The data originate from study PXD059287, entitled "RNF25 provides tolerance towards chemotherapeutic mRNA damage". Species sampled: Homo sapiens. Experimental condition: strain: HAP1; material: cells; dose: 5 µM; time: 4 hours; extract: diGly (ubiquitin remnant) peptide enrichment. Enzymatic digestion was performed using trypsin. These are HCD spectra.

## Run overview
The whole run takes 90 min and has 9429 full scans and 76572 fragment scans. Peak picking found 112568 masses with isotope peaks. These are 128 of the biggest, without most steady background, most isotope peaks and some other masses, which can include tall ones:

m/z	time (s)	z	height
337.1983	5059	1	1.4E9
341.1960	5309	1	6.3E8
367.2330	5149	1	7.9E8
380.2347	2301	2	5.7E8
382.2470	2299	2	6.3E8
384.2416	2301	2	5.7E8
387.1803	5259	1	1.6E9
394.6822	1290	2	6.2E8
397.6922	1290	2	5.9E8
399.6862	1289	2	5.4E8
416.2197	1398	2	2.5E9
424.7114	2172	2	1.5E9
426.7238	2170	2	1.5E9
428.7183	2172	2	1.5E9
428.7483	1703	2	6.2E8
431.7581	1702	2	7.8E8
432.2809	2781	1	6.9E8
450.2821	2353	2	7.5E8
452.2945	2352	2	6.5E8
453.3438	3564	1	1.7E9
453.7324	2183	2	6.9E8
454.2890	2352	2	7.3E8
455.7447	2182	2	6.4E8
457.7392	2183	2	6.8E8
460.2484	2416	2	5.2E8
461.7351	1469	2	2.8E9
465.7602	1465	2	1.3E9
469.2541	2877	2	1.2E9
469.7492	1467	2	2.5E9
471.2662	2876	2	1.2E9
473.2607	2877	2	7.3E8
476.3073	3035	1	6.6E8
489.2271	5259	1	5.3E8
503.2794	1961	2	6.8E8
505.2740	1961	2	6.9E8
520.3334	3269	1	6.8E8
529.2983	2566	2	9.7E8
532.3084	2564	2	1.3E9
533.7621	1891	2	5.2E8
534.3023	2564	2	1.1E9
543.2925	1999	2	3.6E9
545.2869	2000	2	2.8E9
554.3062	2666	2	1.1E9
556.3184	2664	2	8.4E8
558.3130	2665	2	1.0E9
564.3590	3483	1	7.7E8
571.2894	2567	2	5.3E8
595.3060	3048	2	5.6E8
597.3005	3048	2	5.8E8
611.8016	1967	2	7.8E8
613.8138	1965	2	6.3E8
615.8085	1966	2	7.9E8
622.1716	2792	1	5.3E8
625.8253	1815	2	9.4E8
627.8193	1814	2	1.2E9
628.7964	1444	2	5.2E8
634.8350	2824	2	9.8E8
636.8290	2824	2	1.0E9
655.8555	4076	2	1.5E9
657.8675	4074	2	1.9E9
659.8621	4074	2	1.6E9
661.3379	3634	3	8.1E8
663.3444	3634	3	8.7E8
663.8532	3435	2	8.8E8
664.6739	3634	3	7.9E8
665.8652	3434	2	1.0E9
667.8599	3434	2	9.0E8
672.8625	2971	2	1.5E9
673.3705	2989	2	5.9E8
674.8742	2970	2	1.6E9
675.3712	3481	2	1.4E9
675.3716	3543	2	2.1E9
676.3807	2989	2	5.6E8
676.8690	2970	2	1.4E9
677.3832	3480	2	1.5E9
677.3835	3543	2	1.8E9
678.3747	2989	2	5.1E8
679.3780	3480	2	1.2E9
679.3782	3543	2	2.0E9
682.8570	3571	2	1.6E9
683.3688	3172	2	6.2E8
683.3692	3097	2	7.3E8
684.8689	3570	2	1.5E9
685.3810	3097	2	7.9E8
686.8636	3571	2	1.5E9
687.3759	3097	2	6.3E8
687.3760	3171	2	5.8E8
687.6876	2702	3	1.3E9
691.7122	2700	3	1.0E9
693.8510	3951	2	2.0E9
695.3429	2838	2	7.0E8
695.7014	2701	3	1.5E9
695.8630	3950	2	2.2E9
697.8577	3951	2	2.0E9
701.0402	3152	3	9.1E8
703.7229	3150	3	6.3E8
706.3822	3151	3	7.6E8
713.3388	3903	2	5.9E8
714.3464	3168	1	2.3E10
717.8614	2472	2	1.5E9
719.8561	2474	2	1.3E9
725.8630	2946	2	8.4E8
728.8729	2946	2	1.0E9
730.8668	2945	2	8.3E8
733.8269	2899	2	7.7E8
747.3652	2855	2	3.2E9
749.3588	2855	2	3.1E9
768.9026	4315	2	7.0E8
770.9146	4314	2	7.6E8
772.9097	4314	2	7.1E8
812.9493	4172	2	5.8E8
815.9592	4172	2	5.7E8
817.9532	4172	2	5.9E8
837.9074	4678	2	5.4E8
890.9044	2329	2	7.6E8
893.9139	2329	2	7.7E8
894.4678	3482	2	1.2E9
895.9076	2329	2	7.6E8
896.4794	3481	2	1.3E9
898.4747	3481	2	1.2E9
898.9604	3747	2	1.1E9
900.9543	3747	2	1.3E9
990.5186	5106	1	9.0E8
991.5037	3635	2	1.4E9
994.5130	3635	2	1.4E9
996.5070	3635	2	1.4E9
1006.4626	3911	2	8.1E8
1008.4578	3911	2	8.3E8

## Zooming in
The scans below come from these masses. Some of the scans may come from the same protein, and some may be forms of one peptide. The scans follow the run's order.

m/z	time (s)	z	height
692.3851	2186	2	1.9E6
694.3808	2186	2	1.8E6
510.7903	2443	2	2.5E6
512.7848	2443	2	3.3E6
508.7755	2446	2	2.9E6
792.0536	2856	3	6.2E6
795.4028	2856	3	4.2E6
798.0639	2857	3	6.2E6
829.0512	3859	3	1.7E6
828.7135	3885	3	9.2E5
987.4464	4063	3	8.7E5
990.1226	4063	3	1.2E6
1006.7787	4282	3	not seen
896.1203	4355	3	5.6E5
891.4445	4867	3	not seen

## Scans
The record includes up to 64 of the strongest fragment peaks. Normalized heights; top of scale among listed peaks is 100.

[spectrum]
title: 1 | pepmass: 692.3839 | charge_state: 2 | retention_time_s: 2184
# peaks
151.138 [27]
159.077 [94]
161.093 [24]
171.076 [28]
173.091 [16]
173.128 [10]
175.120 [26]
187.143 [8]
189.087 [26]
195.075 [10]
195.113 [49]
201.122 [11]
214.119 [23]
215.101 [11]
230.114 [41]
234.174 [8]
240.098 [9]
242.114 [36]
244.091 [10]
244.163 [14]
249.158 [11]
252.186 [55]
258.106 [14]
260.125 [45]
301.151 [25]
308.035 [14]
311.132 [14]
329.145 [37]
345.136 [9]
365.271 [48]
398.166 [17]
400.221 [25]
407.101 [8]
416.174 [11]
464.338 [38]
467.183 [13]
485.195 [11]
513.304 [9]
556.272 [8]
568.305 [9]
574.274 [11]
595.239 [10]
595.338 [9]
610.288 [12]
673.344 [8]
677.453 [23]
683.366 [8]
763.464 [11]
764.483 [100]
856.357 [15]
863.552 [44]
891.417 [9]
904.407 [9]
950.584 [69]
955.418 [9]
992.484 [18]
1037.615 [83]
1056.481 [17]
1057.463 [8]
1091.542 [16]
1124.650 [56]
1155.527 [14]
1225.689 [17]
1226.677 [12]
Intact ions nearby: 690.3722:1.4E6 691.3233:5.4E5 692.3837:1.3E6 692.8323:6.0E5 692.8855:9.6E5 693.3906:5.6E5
Proposed sequence: SATSSSVSNVVITK[Label:2H(4)] (0.99)
Source protein: Epidermal growth factor receptor substrate 15 (EPS15, P42566)
Ion assignments:
| m/z | ion |
|---|---|
| 151.14 | y1 |
| 252.19 | y2 |
| 365.27 | y3 |
| 464.34 | y4 |
| 677.45 | y6 |
| 764.48 | y7 |
| 863.55 | y8 |
| 950.58 | y9 |
| 1037.62 | y10 |
| 1124.65 | y11 |
| 1225.69 | y12 |
| 159.08 | b2 |
| 260.13 | b3 |
| 234.17 | y2-H2O |
| 242.11 | b3-H2O |
| 329.15 | b4-H2O |
| 416.17 | b5-H2O |
| 161.09 | int. TS-CO |
| 171.08 | int. TS-H2O |
| 173.09 | int. AT |
| 189.09 | int. TS |
| 214.12 | int. NV |
| 301.15 | int. VSN |
| 400.22 | int. VSNV |

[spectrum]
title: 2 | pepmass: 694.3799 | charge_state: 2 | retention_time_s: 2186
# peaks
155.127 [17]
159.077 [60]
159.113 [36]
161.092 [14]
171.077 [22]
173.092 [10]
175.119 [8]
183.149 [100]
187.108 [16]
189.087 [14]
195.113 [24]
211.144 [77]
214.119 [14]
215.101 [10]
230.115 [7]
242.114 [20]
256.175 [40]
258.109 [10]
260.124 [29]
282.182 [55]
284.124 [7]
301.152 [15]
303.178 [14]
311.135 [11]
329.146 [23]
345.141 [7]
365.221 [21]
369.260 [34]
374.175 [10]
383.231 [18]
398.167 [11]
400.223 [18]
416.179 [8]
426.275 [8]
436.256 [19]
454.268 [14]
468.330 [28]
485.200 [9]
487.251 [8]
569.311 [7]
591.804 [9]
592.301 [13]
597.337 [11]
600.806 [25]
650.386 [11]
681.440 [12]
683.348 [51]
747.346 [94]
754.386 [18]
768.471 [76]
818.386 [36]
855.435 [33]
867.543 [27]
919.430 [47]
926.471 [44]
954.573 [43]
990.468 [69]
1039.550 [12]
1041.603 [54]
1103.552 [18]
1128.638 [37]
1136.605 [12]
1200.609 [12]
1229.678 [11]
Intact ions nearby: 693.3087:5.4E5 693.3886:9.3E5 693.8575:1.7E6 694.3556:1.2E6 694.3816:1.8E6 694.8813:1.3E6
Compared with scan 1, this peptide measures about 3.99 Da heavier. Recurring here: that scan's b2 and b3. Moved by the same mass: scan 1's y1 to 155.13, y2 to 256.18, y3 to 369.26, y4 to 468.33, y6 to 681.44.
Proposed sequence: SATSSSVSNVVITK[Label:13C(6)15N(2)] (0.99)
Source protein: Epidermal growth factor receptor substrate 15 (EPS15, P42566)
Ion assignments:
| m/z | ion |
|---|---|
| 155.13 | y1 |
| 256.18 | y2 |
| 369.26 | y3 |
| 468.33 | y4 |
| 681.44 | y6 |
| 768.47 | y7 |
| 867.54 | y8 |
| 954.57 | y9 |
| 1041.60 | y10 |
| 1128.64 | y11 |
| 1229.68 | y12 |
| 159.08 | b2 |
| 260.12 | b3 |
| 242.11 | b3-H2O |
| 329.15 | b4-H2O |
| 416.18 | b5-H2O |
| 301.15 | int. VSN |
| 400.22 | int. VSNV |
| 426.28 | int. NVVI |

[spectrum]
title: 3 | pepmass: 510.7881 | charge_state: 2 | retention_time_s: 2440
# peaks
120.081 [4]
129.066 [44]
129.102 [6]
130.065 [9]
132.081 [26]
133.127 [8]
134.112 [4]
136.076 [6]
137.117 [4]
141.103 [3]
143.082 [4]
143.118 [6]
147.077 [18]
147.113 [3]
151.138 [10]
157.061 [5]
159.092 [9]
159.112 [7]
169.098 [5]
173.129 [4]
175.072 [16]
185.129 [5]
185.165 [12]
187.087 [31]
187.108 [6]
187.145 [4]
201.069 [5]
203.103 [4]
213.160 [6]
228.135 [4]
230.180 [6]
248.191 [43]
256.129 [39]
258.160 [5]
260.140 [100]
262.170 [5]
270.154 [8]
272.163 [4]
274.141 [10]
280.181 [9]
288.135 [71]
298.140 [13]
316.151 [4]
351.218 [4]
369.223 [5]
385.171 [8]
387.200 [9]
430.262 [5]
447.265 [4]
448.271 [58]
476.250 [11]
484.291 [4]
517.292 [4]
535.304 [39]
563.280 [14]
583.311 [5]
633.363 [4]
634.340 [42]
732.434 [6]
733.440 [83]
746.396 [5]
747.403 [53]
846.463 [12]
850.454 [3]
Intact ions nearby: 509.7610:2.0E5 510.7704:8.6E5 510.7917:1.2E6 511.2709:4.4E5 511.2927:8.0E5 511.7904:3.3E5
Proposed sequence: TWVVSPAEK[Label:2H(4)] (0.99)
Source protein: Epidermal growth factor receptor substrate 15 (EPS15, P42566)
Ion assignments:
| m/z | ion |
|---|---|
| 151.14 | y1 |
| 280.18 | y2 |
| 351.22 | y3 |
| 448.27 | y4 |
| 535.30 | y5 |
| 733.44 | y7 |
| 288.14 | b2 |
| 387.20 | b3 |
| 133.13 | y1-H2O |
| 134.11 | y1-NH3 |
| 262.17 | y2-H2O |
| 430.26 | y4-H2O |
| 517.29 | y5-H2O |
| 260.14 | a2 |
| 141.10 | int. PA-CO |
| 159.11 | int. VS-CO |
| 169.10 | int. PA |
| 187.11 | int. VS |
| 256.13 | int. SPA |
| 298.14 | int. PAE |
| 385.17 | int. SPAE |
| 159.09 | immonium W |

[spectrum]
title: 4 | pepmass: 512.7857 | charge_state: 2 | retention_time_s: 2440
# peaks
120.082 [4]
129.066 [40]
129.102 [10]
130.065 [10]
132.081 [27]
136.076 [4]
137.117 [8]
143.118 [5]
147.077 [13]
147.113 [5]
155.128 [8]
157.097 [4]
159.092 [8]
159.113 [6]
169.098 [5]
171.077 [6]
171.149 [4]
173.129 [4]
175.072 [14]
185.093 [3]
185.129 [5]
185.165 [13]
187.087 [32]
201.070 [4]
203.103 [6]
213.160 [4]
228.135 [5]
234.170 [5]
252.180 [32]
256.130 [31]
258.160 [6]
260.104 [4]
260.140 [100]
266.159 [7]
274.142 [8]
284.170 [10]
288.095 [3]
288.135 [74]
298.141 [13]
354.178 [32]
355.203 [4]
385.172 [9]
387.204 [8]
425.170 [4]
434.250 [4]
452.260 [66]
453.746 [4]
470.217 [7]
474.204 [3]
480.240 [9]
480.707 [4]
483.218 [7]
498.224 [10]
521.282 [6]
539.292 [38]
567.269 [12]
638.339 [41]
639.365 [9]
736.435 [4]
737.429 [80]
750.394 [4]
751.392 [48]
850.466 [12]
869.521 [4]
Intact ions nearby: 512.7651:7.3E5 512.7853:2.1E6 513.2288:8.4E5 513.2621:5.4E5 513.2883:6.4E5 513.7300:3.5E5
Against scan 3, the neutral mass is about 4.00 Da heavier. Shared peaks include that scan's b2 and b3. Shifted by that mass: that scan's y1 to 155.13, y2 to 284.17, y4 to 452.26, y5 to 539.29, y7 to 737.43.
Proposed sequence: TWVVSPAEK[Label:13C(6)15N(2)] (0.90)
Source protein: Epidermal growth factor receptor substrate 15 (EPS15, P42566)
Ion assignments:
| m/z | ion |
|---|---|
| 155.13 | y1 |
| 284.17 | y2 |
| 452.26 | y4 |
| 539.29 | y5 |
| 737.43 | y7 |
| 288.14 | b2 |
| 387.20 | b3 |
| 137.12 | y1-H2O |
| 266.16 | y2-H2O |
| 434.25 | y4-H2O |
| 521.28 | y5-H2O |
| 453.75 | y8-NH3++ |
| 260.14 | a2 |
| 157.10 | int. SP-CO |
| 169.10 | int. PA |
| 185.09 | int. SP |
| 256.13 | int. SPA |
| 298.14 | int. PAE |
| 385.17 | int. SPAE |
| 159.09 | immonium W |

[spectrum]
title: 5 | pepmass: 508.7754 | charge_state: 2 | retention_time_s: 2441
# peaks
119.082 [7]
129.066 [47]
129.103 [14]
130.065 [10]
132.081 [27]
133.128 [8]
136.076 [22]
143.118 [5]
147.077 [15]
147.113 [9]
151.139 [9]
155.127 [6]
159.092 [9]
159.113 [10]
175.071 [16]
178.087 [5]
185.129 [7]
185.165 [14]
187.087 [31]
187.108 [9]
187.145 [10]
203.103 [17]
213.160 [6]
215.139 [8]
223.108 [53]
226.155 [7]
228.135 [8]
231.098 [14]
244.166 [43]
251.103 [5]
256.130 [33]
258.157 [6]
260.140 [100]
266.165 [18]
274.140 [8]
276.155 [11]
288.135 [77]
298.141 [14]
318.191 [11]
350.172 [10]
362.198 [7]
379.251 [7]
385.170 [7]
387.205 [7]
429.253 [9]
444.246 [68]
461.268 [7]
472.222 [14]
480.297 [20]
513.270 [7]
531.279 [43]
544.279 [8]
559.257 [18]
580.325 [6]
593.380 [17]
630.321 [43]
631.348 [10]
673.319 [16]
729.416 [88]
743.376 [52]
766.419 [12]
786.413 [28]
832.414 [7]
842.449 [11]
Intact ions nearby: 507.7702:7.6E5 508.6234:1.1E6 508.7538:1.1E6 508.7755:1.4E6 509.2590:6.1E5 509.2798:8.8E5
Against scan 3, the neutral mass is about 4.03 Da lighter. The peaks in common include scan 3's b2 and b3. Shifted by that mass: scan 3's y1 to 147.11, y2 to 276.16, y4 to 444.25, y5 to 531.28, y7 to 729.42.
Proposed sequence: TWVVSPAEK (0.99)
Source protein: Epidermal growth factor receptor substrate 15 (EPS15, P42566)
Ion assignments:
| m/z | ion |
|---|---|
| 147.11 | y1 |
| 276.16 | y2 |
| 444.25 | y4 |
| 531.28 | y5 |
| 729.42 | y7 |
| 288.14 | b2 |
| 387.21 | b3 |
| 129.10 | y1-H2O |
| 513.27 | y5-H2O |
| 260.14 | a2 |
| 256.13 | int. SPA |
| 298.14 | int. PAE |
| 385.17 | int. SPAE |
| 159.09 | immonium W |

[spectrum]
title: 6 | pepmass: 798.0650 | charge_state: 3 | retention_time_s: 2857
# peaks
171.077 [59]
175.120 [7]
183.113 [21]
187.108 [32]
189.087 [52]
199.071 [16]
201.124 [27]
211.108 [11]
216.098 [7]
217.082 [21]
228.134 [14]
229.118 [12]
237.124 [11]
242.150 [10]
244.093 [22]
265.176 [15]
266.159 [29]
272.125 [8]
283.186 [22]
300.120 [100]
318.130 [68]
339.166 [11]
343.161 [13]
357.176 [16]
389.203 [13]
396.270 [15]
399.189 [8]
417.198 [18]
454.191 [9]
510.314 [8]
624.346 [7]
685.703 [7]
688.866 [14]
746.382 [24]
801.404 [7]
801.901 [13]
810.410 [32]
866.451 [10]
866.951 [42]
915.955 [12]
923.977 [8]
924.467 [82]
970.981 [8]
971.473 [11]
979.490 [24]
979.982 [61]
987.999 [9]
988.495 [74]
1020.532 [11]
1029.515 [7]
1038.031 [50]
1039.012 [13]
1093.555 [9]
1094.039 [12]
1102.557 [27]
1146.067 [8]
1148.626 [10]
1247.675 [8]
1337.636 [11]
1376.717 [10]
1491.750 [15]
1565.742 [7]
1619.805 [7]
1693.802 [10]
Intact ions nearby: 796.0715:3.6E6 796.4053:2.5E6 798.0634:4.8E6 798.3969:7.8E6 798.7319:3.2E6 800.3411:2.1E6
Proposed sequence: TSEVQDLQDEVQR[Label:13C(6)15N(4)]ENTNLQK[Label:13C(6)15N(2)] (0.99)
Source protein: Epidermal growth factor receptor substrate 15 (EPS15, P42566)
Ion assignments:
| m/z | ion |
|---|---|
| 283.19 | y2 |
| 396.27 | y3 |
| 510.31 | y4 |
| 1247.68 | y10 |
| 624.35 | y10++ |
| 1376.72 | y11 |
| 688.87 | y11++ |
| 1491.75 | y12 |
| 746.38 | y12++ |
| 1619.81 | y13 |
| 810.41 | y13++ |
| 866.95 | y14++ |
| 924.47 | y15++ |
| 988.50 | y16++ |
| 1038.03 | y17++ |
| 1102.56 | y18++ |
| 1146.07 | y19++ |
| 189.09 | b2 |
| 318.13 | b3 |
| 417.20 | b4 |
| 265.18 | y2-H2O |
| 266.16 | y2-NH3 |
| 801.40 | y13-H2O++ |
| 801.90 | y13-NH3++ |
| 915.96 | y15-NH3++ |
| 979.49 | y16-H2O++ |
| 979.98 | y16-NH3++ |
| 1029.52 | y17-NH3++ |
| 1094.04 | y18-NH3++ |
| 171.08 | b2-H2O |
| 300.12 | b3-H2O |
| 399.19 | b4-H2O |
| 389.20 | a4 |
| 199.07 | int. SE-H2O |
| 201.12 | int. EV-CO |
| 211.11 | int. EV-H2O |
| 216.10 | int. NT |
| 217.08 | int. SE |
| 228.13 | int. VQ |
| 229.12 | int. EV |
| 242.15 | int. LQ |
| 244.09 | int. QD |
| 339.17 | int. EVQ-H2O |
| 343.16 | int. VQD |
| 357.18 | int. EVQ |

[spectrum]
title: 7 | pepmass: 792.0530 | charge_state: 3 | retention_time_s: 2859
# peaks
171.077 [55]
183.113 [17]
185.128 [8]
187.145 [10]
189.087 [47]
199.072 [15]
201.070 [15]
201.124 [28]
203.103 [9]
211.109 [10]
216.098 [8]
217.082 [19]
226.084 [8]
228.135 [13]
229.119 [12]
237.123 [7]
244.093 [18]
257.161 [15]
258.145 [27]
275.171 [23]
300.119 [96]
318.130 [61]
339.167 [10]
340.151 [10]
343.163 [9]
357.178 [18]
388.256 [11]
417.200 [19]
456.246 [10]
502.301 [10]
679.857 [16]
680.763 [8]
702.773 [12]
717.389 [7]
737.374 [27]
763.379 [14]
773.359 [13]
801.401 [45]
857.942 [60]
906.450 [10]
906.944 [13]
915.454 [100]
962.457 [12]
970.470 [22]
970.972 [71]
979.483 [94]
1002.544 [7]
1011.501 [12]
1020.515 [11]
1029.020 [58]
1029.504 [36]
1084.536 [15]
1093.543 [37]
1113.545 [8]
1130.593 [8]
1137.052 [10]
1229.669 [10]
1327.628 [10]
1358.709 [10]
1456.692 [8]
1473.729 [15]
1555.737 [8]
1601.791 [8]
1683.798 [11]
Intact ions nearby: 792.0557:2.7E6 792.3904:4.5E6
Compared with scan 6, the neutral mass is about 18.04 Da lighter. The peaks in common include that scan's b2, b3 and b4. Shifted by that mass, divided by the ion's charge: that scan's y11 to 1358.71, y11++ to 679.86, y12 to 1473.73, y12++ to 737.37, y13 to 1601.79.
Proposed sequence: TSEVQDLQDEVQRENTNLQK (0.99)
Source protein: Epidermal growth factor receptor substrate 15 (EPS15, P42566)
Ion assignments:
| m/z | ion |
|---|---|
| 275.17 | y2 |
| 388.26 | y3 |
| 502.30 | y4 |
| 717.39 | y6 |
| 1002.54 | y8 |
| 1130.59 | y9 |
| 1229.67 | y10 |
| 1358.71 | y11 |
| 679.86 | y11++ |
| 1473.73 | y12 |
| 737.37 | y12++ |
| 1601.79 | y13 |
| 801.40 | y13++ |
| 857.94 | y14++ |
| 915.45 | y15++ |
| 979.48 | y16++ |
| 1029.02 | y17++ |
| 1093.54 | y18++ |
| 1137.05 | y19++ |
| 189.09 | b2 |
| 318.13 | b3 |
| 417.20 | b4 |
| 773.36 | b7 |
| 257.16 | y2-H2O |
| 258.15 | y2-NH3 |
| 1456.69 | y12-NH3 |
| 906.45 | y15-H2O++ |
| 906.94 | y15-NH3++ |
| 970.47 | y16-H2O++ |
| 970.97 | y16-NH3++ |
| 1020.52 | y17-NH3++ |
| 1084.54 | y18-H2O++ |
| 171.08 | b2-H2O |
| 300.12 | b3-H2O |
| 199.07 | int. SE-H2O |
| 201.12 | int. EV-CO |
| 211.11 | int. EV-H2O |
| 216.10 | int. NT |
| 217.08 | int. SE |
| 228.14 | int. VQ |
| 229.12 | int. EV |
| 244.09 | int. QD |
| 339.17 | int. EVQ-H2O |
| 343.16 | int. VQD |
| 357.18 | int. EVQ |
| 456.25 | int. VQDL |

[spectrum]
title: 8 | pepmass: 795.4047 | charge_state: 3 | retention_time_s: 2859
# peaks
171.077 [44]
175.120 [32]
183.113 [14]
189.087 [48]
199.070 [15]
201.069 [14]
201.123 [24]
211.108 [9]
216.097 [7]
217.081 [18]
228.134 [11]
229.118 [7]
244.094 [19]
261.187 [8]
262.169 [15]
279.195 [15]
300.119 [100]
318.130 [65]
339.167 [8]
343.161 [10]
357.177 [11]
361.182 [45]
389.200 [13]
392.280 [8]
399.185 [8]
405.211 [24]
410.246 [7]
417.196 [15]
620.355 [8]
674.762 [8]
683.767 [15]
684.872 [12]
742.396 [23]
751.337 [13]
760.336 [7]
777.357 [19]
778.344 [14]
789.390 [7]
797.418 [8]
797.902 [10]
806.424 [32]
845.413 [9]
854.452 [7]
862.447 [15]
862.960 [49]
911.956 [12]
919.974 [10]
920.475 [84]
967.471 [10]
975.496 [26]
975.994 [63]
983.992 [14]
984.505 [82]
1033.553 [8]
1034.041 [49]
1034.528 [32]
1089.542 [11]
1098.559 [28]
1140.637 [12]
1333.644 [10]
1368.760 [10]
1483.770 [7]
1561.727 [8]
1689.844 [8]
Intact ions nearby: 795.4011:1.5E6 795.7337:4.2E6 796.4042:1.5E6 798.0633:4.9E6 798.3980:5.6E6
Compared with scan 7, this peptide measures about 10.06 Da heavier. Recurring here: scan 7's b2, b3 and b4. Shifted by that mass, divided by the ion's charge: scan 7's y9 to 1140.64, y11 to 1368.76, y11++ to 684.87, y12 to 1483.77, y12++ to 742.40.
Proposed sequence: TSEVQDLQDEVQR[Label:13C(6)]ENTNLQK[Label:2H(4)] (0.99)
Source protein: Epidermal growth factor receptor substrate 15 (EPS15, P42566)
Ion assignments:
| m/z | ion |
|---|---|
| 279.20 | y2 |
| 392.28 | y3 |
| 1140.64 | y9 |
| 620.36 | y10++ |
| 1368.76 | y11 |
| 684.87 | y11++ |
| 1483.77 | y12 |
| 742.40 | y12++ |
| 806.42 | y13++ |
| 862.96 | y14++ |
| 920.48 | y15++ |
| 984.51 | y16++ |
| 1034.04 | y17++ |
| 1098.56 | y18++ |
| 189.09 | b2 |
| 318.13 | b3 |
| 417.20 | b4 |
| 261.19 | y2-H2O |
| 262.17 | y2-NH3 |
| 797.42 | y13-H2O++ |
| 797.90 | y13-NH3++ |
| 854.45 | y14-NH3++ |
| 911.96 | y15-NH3++ |
| 975.50 | y16-H2O++ |
| 975.99 | y16-NH3++ |
| 1089.54 | y18-H2O++ |
| 171.08 | b2-H2O |
| 300.12 | b3-H2O |
| 399.19 | b4-H2O |
| 389.20 | a4 |
| 789.39 | precursor-H2O+++ |
| 199.07 | int. SE-H2O |
| 201.12 | int. EV-CO |
| 211.11 | int. EV-H2O |
| 216.10 | int. NT |
| 217.08 | int. SE |
| 228.13 | int. VQ |
| 229.12 | int. EV |
| 244.09 | int. QD |
| 339.17 | int. EVQ-H2O |
| 343.16 | int. VQD |
| 357.18 | int. EVQ |

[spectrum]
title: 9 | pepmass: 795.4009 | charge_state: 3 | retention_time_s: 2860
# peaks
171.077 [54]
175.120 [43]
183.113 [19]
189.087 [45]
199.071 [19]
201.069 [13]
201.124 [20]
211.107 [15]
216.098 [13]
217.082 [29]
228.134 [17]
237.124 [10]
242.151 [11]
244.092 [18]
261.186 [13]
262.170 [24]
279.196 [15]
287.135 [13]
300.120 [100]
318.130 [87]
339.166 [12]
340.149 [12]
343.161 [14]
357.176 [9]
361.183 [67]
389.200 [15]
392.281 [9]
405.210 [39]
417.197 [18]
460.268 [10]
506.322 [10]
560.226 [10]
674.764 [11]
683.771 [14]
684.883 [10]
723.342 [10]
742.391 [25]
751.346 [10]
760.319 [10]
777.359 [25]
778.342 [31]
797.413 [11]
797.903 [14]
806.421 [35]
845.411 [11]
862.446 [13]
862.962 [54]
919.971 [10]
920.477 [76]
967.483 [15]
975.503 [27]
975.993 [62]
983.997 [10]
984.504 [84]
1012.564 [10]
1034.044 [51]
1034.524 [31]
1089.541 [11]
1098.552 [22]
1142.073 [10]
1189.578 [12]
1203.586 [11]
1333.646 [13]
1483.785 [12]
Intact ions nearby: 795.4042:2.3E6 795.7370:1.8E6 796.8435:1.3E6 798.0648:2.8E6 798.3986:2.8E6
The same precursor as scan 8 and at about the same time. Recurring here: that scan's y12, y12++, y13++, y14++, y15++, y16++, y17++ and y18++.
Proposed sequence: TSEVQDLQDEVQR[Label:13C(6)]ENTNLQK[Label:2H(4)] (0.99)
Source protein: Epidermal growth factor receptor substrate 15 (EPS15, P42566)
Ion assignments:
| m/z | ion |
|---|---|
| 279.20 | y2 |
| 392.28 | y3 |
| 506.32 | y4 |
| 1012.56 | y8 |
| 684.88 | y11++ |
| 1483.79 | y12 |
| 742.39 | y12++ |
| 806.42 | y13++ |
| 862.96 | y14++ |
| 920.48 | y15++ |
| 984.50 | y16++ |
| 1034.04 | y17++ |
| 1098.55 | y18++ |
| 1142.07 | y19++ |
| 189.09 | b2 |
| 318.13 | b3 |
| 417.20 | b4 |
| 261.19 | y2-H2O |
| 262.17 | y2-NH3 |
| 797.41 | y13-H2O++ |
| 797.90 | y13-NH3++ |
| 975.50 | y16-H2O++ |
| 975.99 | y16-NH3++ |
| 1089.54 | y18-H2O++ |
| 171.08 | b2-H2O |
| 300.12 | b3-H2O |
| 199.07 | int. SE-H2O |
| 216.10 | int. NT |
| 217.08 | int. SE |
| 228.13 | int. VQ |
| 242.15 | int. LQ |
| 244.09 | int. QD |
| 339.17 | int. EVQ-H2O |
| 343.16 | int. VQD |
| 357.18 | int. EVQ |

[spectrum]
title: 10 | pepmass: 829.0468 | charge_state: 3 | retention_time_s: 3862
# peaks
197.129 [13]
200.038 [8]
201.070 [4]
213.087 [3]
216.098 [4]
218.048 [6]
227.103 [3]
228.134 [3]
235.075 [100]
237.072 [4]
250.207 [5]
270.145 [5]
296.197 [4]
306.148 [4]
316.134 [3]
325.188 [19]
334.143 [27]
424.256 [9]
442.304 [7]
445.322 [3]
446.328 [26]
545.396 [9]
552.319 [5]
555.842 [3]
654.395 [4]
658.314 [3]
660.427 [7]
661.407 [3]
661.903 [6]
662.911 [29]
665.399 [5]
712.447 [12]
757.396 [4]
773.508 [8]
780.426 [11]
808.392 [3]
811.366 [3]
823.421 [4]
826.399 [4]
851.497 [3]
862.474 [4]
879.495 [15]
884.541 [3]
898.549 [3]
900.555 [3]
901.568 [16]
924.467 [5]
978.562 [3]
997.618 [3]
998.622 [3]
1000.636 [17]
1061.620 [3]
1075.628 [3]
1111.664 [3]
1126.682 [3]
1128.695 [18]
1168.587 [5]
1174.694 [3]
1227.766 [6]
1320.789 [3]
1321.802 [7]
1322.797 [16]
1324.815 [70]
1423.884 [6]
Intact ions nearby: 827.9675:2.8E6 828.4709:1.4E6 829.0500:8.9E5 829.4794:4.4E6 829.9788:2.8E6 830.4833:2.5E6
Proposed sequence: EK[+114.0429]DPEIFC[+125.0477]DPFTSATTTTNK at M+1 (0.55)
Source protein: Epidermal growth factor receptor substrate 15 (EPS15, P42566), if the peptide is right
Ion assignments:
| m/z | ion |
|---|---|
| 823.42 | y8 |
| 924.47 | y9 |
| 1168.59 | y11 |
| 826.40 | b6 |
| 808.39 | b6-H2O |

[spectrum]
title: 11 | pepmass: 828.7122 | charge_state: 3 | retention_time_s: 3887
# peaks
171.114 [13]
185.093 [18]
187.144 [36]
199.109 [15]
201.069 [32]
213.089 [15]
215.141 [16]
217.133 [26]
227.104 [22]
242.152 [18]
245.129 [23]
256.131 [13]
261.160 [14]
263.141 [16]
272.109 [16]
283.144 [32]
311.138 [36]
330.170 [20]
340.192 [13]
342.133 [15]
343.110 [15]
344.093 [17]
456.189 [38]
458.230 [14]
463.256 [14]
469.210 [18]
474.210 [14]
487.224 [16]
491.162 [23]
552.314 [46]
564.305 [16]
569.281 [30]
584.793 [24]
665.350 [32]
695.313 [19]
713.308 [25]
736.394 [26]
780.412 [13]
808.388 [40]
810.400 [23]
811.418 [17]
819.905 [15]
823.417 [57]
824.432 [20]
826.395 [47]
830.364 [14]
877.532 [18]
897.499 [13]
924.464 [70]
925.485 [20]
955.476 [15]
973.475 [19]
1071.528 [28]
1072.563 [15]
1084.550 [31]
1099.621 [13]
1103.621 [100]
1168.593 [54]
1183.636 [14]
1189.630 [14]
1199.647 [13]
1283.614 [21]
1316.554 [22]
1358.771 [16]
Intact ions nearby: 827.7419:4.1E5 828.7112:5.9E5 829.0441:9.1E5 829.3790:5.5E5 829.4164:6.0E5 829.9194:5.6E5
Proposed sequence: EK[+114.0429]DPEIFC[+125.0477]DPFTSATTTTNK (0.90)
Source protein: Epidermal growth factor receptor substrate 15 (EPS15, P42566)
Ion assignments:
| m/z | ion |
|---|---|
| 261.16 | y2 |
| 463.26 | y4 |
| 564.31 | y5 |
| 665.35 | y6 |
| 736.39 | y7 |
| 823.42 | y8 |
| 924.46 | y9 |
| 1071.53 | y10 |
| 1168.59 | y11 |
| 584.79 | y11++ |
| 1283.61 | y12 |
| 487.22 | b3 |
| 713.31 | b5 |
| 826.40 | b6 |
| 973.48 | b7 |
| 1316.55 | b9 |
| 469.21 | b3-H2O |
| 695.31 | b5-H2O |
| 808.39 | b6-H2O |
| 955.48 | b7-H2O |
| 342.13 | int. DPE |
| 491.16 | int. FC[+125.0477]D |

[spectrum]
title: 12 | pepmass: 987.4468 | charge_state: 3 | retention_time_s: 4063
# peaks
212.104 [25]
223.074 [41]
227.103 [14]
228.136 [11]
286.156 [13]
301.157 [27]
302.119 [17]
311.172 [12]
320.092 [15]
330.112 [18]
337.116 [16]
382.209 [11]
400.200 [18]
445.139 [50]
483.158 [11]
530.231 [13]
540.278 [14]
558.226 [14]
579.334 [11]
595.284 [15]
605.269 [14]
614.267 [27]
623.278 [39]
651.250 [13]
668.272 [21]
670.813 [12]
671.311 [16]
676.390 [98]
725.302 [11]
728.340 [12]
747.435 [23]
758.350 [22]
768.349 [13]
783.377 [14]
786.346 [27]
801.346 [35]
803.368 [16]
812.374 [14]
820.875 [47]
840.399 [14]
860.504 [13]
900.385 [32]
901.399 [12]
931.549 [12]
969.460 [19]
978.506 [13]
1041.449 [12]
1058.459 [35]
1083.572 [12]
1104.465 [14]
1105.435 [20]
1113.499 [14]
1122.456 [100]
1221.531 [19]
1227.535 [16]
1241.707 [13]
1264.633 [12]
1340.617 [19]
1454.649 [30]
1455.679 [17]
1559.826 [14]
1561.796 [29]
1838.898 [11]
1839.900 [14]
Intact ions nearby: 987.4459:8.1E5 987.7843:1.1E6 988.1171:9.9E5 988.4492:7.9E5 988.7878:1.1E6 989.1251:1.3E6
Proposed sequence: TC[+125.0477]DIKDPSQNINWVVPEGGGGPAYNGM[+15.9949] (0.90)
Source protein: Electron transfer flavoprotein-ubiquinone oxidoreductase, mitochondrial (ETFDH, Q16134)
Ion assignments:
| m/z | ion |
|---|---|
| 223.07 | y2 |
| 337.12 | y3 |
| 668.27 | y6 |
| 725.30 | y7 |
| 1122.46 | y12 |
| 1221.53 | y13 |
| 330.11 | b2 |
| 445.14 | b3 |
| 558.23 | b4 |
| 801.35 | b6 |
| 1113.50 | b9 |
| 1227.54 | b10 |
| 614.27 | b10++ |
| 1340.62 | b11 |
| 670.81 | b11++ |
| 1454.65 | b12 |
| 820.88 | b13++ |
| 1838.90 | b15 |
| 320.09 | y3-NH3 |
| 483.16 | y4-NH3 |
| 651.25 | y6-NH3 |
| 1058.46 | y12-CH4SO |
| 1105.44 | y12-NH3 |
| 605.27 | b10-H2O++ |
| 812.37 | b13-NH3++ |
| 302.12 | a2 |
| 530.23 | a4 |
| 212.10 | int. GGP |
| 227.10 | int. PE |
| 228.14 | int. NI |
| 286.16 | int. WV |
| 400.20 | int. NWV |
| 540.28 | int. PSQNI |
| 671.31 | b11++ 13C |
| 1839.90 | b15 13C |

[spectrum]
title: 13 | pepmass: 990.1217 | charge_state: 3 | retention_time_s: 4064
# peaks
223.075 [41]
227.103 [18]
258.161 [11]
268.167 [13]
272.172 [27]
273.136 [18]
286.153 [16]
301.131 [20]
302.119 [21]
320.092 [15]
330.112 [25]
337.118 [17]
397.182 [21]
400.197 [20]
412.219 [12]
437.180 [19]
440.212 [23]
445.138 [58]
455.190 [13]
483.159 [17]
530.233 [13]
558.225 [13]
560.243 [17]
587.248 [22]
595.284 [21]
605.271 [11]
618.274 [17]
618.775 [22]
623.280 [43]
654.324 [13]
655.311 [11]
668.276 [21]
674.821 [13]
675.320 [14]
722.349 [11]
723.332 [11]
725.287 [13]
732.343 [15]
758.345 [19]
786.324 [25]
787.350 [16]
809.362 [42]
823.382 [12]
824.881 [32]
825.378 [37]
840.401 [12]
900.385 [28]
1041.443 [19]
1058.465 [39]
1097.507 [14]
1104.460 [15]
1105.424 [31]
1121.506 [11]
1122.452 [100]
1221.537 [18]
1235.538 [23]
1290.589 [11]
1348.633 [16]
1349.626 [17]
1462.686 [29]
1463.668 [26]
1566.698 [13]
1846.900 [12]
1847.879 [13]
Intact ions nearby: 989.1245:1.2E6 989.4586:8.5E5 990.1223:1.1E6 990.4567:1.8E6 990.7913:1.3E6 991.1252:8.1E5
Compared with scan 12, this peptide measures about 8.02 Da heavier. Recurring here: that scan's b3, b4, y2, y3, y6, y7, y12 and y13. Shifted by that mass, divided by the ion's charge: that scan's b6 to 809.36, b9 to 1121.51, b10 to 1235.54, b10++ to 618.27, b11 to 1348.63.
Proposed sequence: TC[+125.0477]DIK[+8.0142]DPSQNINWVVPEGGGGPAYNGM[+15.9949] (0.90)
Source protein: Electron transfer flavoprotein-ubiquinone oxidoreductase, mitochondrial (ETFDH, Q16134)
Ion assignments:
| m/z | ion |
|---|---|
| 223.08 | y2 |
| 337.12 | y3 |
| 668.28 | y6 |
| 725.29 | y7 |
| 1122.45 | y12 |
| 1221.54 | y13 |
| 330.11 | b2 |
| 445.14 | b3 |
| 558.23 | b4 |
| 809.36 | b6 |
| 1121.51 | b9 |
| 1235.54 | b10 |
| 618.27 | b10++ |
| 1348.63 | b11 |
| 674.82 | b11++ |
| 1462.69 | b12 |
| 824.88 | b13++ |
| 1846.90 | b15 |
| 320.09 | y3-NH3 |
| 483.16 | y4-NH3 |
| 1105.42 | y12-NH3 |
| 1104.46 | b9-NH3 |
| 723.33 | b12-NH3++ |
| 302.12 | a2 |
| 530.23 | a4 |
| 227.10 | int. PE |
| 258.16 | int. WV-CO |
| 273.14 | int. NW-CO |
| 286.15 | int. WV |
| 301.13 | int. NW |
| 400.20 | int. NWV |
| 455.19 | int. PEGGGG |
| 654.32 | int. PSQNIN |
| 618.78 | b10++ 13C |
| 675.32 | b11++ 13C |
| 825.38 | b13++ 13C |
| 1349.63 | b11 13C |

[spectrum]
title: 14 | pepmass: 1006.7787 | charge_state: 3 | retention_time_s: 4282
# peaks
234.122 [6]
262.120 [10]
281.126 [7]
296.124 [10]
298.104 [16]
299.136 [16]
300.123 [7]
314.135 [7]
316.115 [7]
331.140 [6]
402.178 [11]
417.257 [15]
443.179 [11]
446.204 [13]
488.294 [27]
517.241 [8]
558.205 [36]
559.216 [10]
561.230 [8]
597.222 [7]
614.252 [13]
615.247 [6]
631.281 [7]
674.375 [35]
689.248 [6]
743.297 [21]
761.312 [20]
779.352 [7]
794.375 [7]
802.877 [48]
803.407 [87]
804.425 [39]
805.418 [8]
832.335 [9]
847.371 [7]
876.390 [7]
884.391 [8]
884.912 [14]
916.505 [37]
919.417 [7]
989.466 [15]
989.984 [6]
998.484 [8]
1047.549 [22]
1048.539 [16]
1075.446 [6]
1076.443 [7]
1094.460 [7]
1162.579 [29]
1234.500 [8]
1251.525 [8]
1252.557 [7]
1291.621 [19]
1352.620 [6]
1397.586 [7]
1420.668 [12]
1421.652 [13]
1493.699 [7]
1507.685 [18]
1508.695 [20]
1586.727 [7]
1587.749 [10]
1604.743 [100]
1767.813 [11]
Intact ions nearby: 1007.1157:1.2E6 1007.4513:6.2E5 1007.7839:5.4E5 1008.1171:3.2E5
Proposed sequence: EADPSNFANFSAYPSEEDMIEWAK[GG]R (0.99)
Source protein: Epidermal growth factor receptor substrate 15 (EPS15, P42566)
Ion assignments:
| m/z | ion |
|---|---|
| 417.26 | y2 |
| 488.29 | y3 |
| 674.38 | y4 |
| 803.41 | y5 |
| 916.51 | y6 |
| 1047.55 | y7 |
| 1162.58 | y8 |
| 1291.62 | y9 |
| 1420.67 | y10 |
| 1507.69 | y11 |
| 1604.74 | y12 |
| 802.88 | y12++ |
| 1767.81 | y13 |
| 884.39 | y13++ |
| 316.12 | b3 |
| 614.25 | b6 |
| 761.31 | b7 |
| 832.34 | b8 |
| 1251.53 | b12 |
| 1586.73 | y12-H2O |
| 794.38 | y12-NH3++ |
| 298.10 | b3-H2O |
| 597.22 | b6-NH3 |
| 743.30 | b7-H2O |
| 1075.45 | b10-H2O |
| 1076.44 | b10-NH3 |
| 1234.50 | b12-NH3 |
| 1397.59 | b13-NH3 |
| 234.12 | int. NF-CO |
| 262.12 | int. NF |
| 281.13 | int. PSN-H2O |
| 296.12 | int. PSE-H2O |
| 299.14 | int. PSN |
| 314.14 | int. PSE |
| 443.18 | int. PSEE |
| 446.20 | int. PSNF |
| 517.24 | int. PSNFA |
| 558.21 | int. PSEED |
| 689.25 | int. PSEEDM |
| 1508.70 | y11 13C |

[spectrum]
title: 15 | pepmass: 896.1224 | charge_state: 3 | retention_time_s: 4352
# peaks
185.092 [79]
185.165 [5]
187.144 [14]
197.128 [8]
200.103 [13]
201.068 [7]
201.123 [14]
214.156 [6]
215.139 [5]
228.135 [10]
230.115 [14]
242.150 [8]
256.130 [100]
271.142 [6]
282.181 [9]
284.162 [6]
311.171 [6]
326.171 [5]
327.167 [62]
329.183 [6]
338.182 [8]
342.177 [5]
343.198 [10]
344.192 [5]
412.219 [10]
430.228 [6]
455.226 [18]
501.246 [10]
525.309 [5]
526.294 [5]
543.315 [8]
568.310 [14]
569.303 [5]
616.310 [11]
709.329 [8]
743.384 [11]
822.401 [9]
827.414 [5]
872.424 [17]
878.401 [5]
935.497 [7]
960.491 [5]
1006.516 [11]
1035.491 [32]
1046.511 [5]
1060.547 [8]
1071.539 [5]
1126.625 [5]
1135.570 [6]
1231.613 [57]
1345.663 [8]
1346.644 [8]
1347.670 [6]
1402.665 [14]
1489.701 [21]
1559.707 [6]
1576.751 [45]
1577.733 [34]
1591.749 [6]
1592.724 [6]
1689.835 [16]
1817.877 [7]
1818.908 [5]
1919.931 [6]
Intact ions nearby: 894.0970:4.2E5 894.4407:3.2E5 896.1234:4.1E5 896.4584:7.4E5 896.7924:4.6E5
Proposed sequence: [Acetyl]-AAAAQLSLTQLSSGNPVYEK[GG]YYR (0.99)
Source protein: Epidermal growth factor receptor substrate 15 (EPS15, P42566)
Ion assignments:
| m/z | ion |
|---|---|
| 338.18 | y2 |
| 501.25 | y3 |
| 743.38 | y4 |
| 872.42 | y5 |
| 1035.49 | y6 |
| 1231.61 | y8 |
| 616.31 | y8++ |
| 1345.66 | y9 |
| 1402.67 | y10 |
| 1489.70 | y11 |
| 1576.75 | y12 |
| 1689.84 | y13 |
| 1817.88 | y14 |
| 185.09 | b2 |
| 256.13 | b3 |
| 327.17 | b4 |
| 455.23 | b5 |
| 568.31 | b6 |
| 1559.71 | y12-NH3 |
| 228.14 | a3 |
| 187.14 | int. LT-CO |
| 197.13 | int. PV |
| 200.10 | int. AQ |
| 201.12 | int. LS |
| 214.16 | int. QL-CO |
| 215.14 | int. LT |
| 230.12 | int. TQ |
| 242.15 | int. QL |
| 271.14 | int. AAQ |
| 311.17 | int. NPV |
| 329.18 | int. QLS |
| 342.18 | int. AAAQ |
| 343.20 | int. LTQ |
| 430.23 | int. SLTQ |

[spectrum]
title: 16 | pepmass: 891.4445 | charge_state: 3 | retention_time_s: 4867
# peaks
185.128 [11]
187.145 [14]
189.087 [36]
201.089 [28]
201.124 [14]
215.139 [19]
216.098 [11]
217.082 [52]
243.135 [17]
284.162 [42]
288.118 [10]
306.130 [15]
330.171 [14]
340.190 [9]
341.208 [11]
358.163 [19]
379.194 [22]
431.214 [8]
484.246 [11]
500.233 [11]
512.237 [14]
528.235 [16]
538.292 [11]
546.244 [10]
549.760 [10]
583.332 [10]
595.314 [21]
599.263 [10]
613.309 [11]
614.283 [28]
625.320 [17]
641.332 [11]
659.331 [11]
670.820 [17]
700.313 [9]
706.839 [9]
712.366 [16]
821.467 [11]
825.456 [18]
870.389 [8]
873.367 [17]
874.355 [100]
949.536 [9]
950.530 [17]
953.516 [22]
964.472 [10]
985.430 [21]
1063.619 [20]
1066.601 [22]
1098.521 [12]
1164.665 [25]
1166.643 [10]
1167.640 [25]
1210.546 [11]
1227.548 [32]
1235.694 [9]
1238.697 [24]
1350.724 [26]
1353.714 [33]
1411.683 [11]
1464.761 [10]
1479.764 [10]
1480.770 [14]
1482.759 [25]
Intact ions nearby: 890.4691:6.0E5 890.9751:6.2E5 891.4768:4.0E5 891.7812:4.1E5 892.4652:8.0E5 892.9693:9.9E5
Proposed sequence: LNQQEQEDLELAIALSK[GG]SEISEA (0.90)
Source protein: Epidermal growth factor receptor substrate 15 (EPS15, P42566)
Ion assignments:
| m/z | ion |
|---|---|
| 306.13 | y3 |
| 964.47 | y8 |
| 484.25 | b4 |
| 870.39 | b7 |
| 985.43 | b8 |
| 1098.52 | b9 |
| 1227.55 | b10 |
| 1411.68 | b12 |
| 201.09 | y2-H2O |
| 288.12 | y3-H2O |
| 1210.55 | b10-NH3 |

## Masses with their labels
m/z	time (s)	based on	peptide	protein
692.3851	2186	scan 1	SATSSSVSNVVITK[Label:2H(4)]	EPS15
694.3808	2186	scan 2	SATSSSVSNVVITK[Label:13C(6)15N(2)]	EPS15
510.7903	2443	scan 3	TWVVSPAEK[Label:2H(4)]	EPS15
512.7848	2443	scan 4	TWVVSPAEK[Label:13C(6)15N(2)]	EPS15
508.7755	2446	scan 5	TWVVSPAEK	EPS15
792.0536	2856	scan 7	TSEVQDLQDEVQRENTNLQK	EPS15
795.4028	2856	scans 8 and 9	TSEVQDLQDEVQR[Label:13C(6)]ENTNLQK[Label:2H(4)]	EPS15
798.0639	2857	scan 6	TSEVQDLQDEVQR[Label:13C(6)15N(4)]ENTNLQK[Label:13C(6)15N(2)]	EPS15
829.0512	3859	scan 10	EK[+114.0429]DPEIFC[+125.0477]DPFTSATTTTNK at M+1 (uncertain)	EPS15, if the peptide is right
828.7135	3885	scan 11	EK[+114.0429]DPEIFC[+125.0477]DPFTSATTTTNK	EPS15
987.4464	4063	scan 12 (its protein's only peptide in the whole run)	TC[+125.0477]DIKDPSQNINWVVPEGGGGPAYNGM[+15.9949]	ETFDH (rests on one peptide)
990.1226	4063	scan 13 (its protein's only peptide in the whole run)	TC[+125.0477]DIK[+8.0142]DPSQNINWVVPEGGGGPAYNGM[+15.9949]	ETFDH (rests on one peptide)
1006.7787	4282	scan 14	EADPSNFANFSAYPSEEDMIEWAK[GG]R	EPS15
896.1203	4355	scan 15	[Acetyl]-AAAAQLSLTQLSSGNPVYEK[GG]YYR	EPS15
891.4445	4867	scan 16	LNQQEQEDLELAIALSK[GG]SEISEA	EPS15

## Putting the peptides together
- Scans 1, 2, 3, 4, 5, 6, 7, 8, 9, 11, 14, 15 and 16: 7 peptides of Epidermal growth factor receptor substrate 15 (EPS15, P42566). These scans cover residues 2-24, 217-225, 367-386, 741-754, 817-861 and 874-896 of its 896 residues. Scan 10 may belong here too.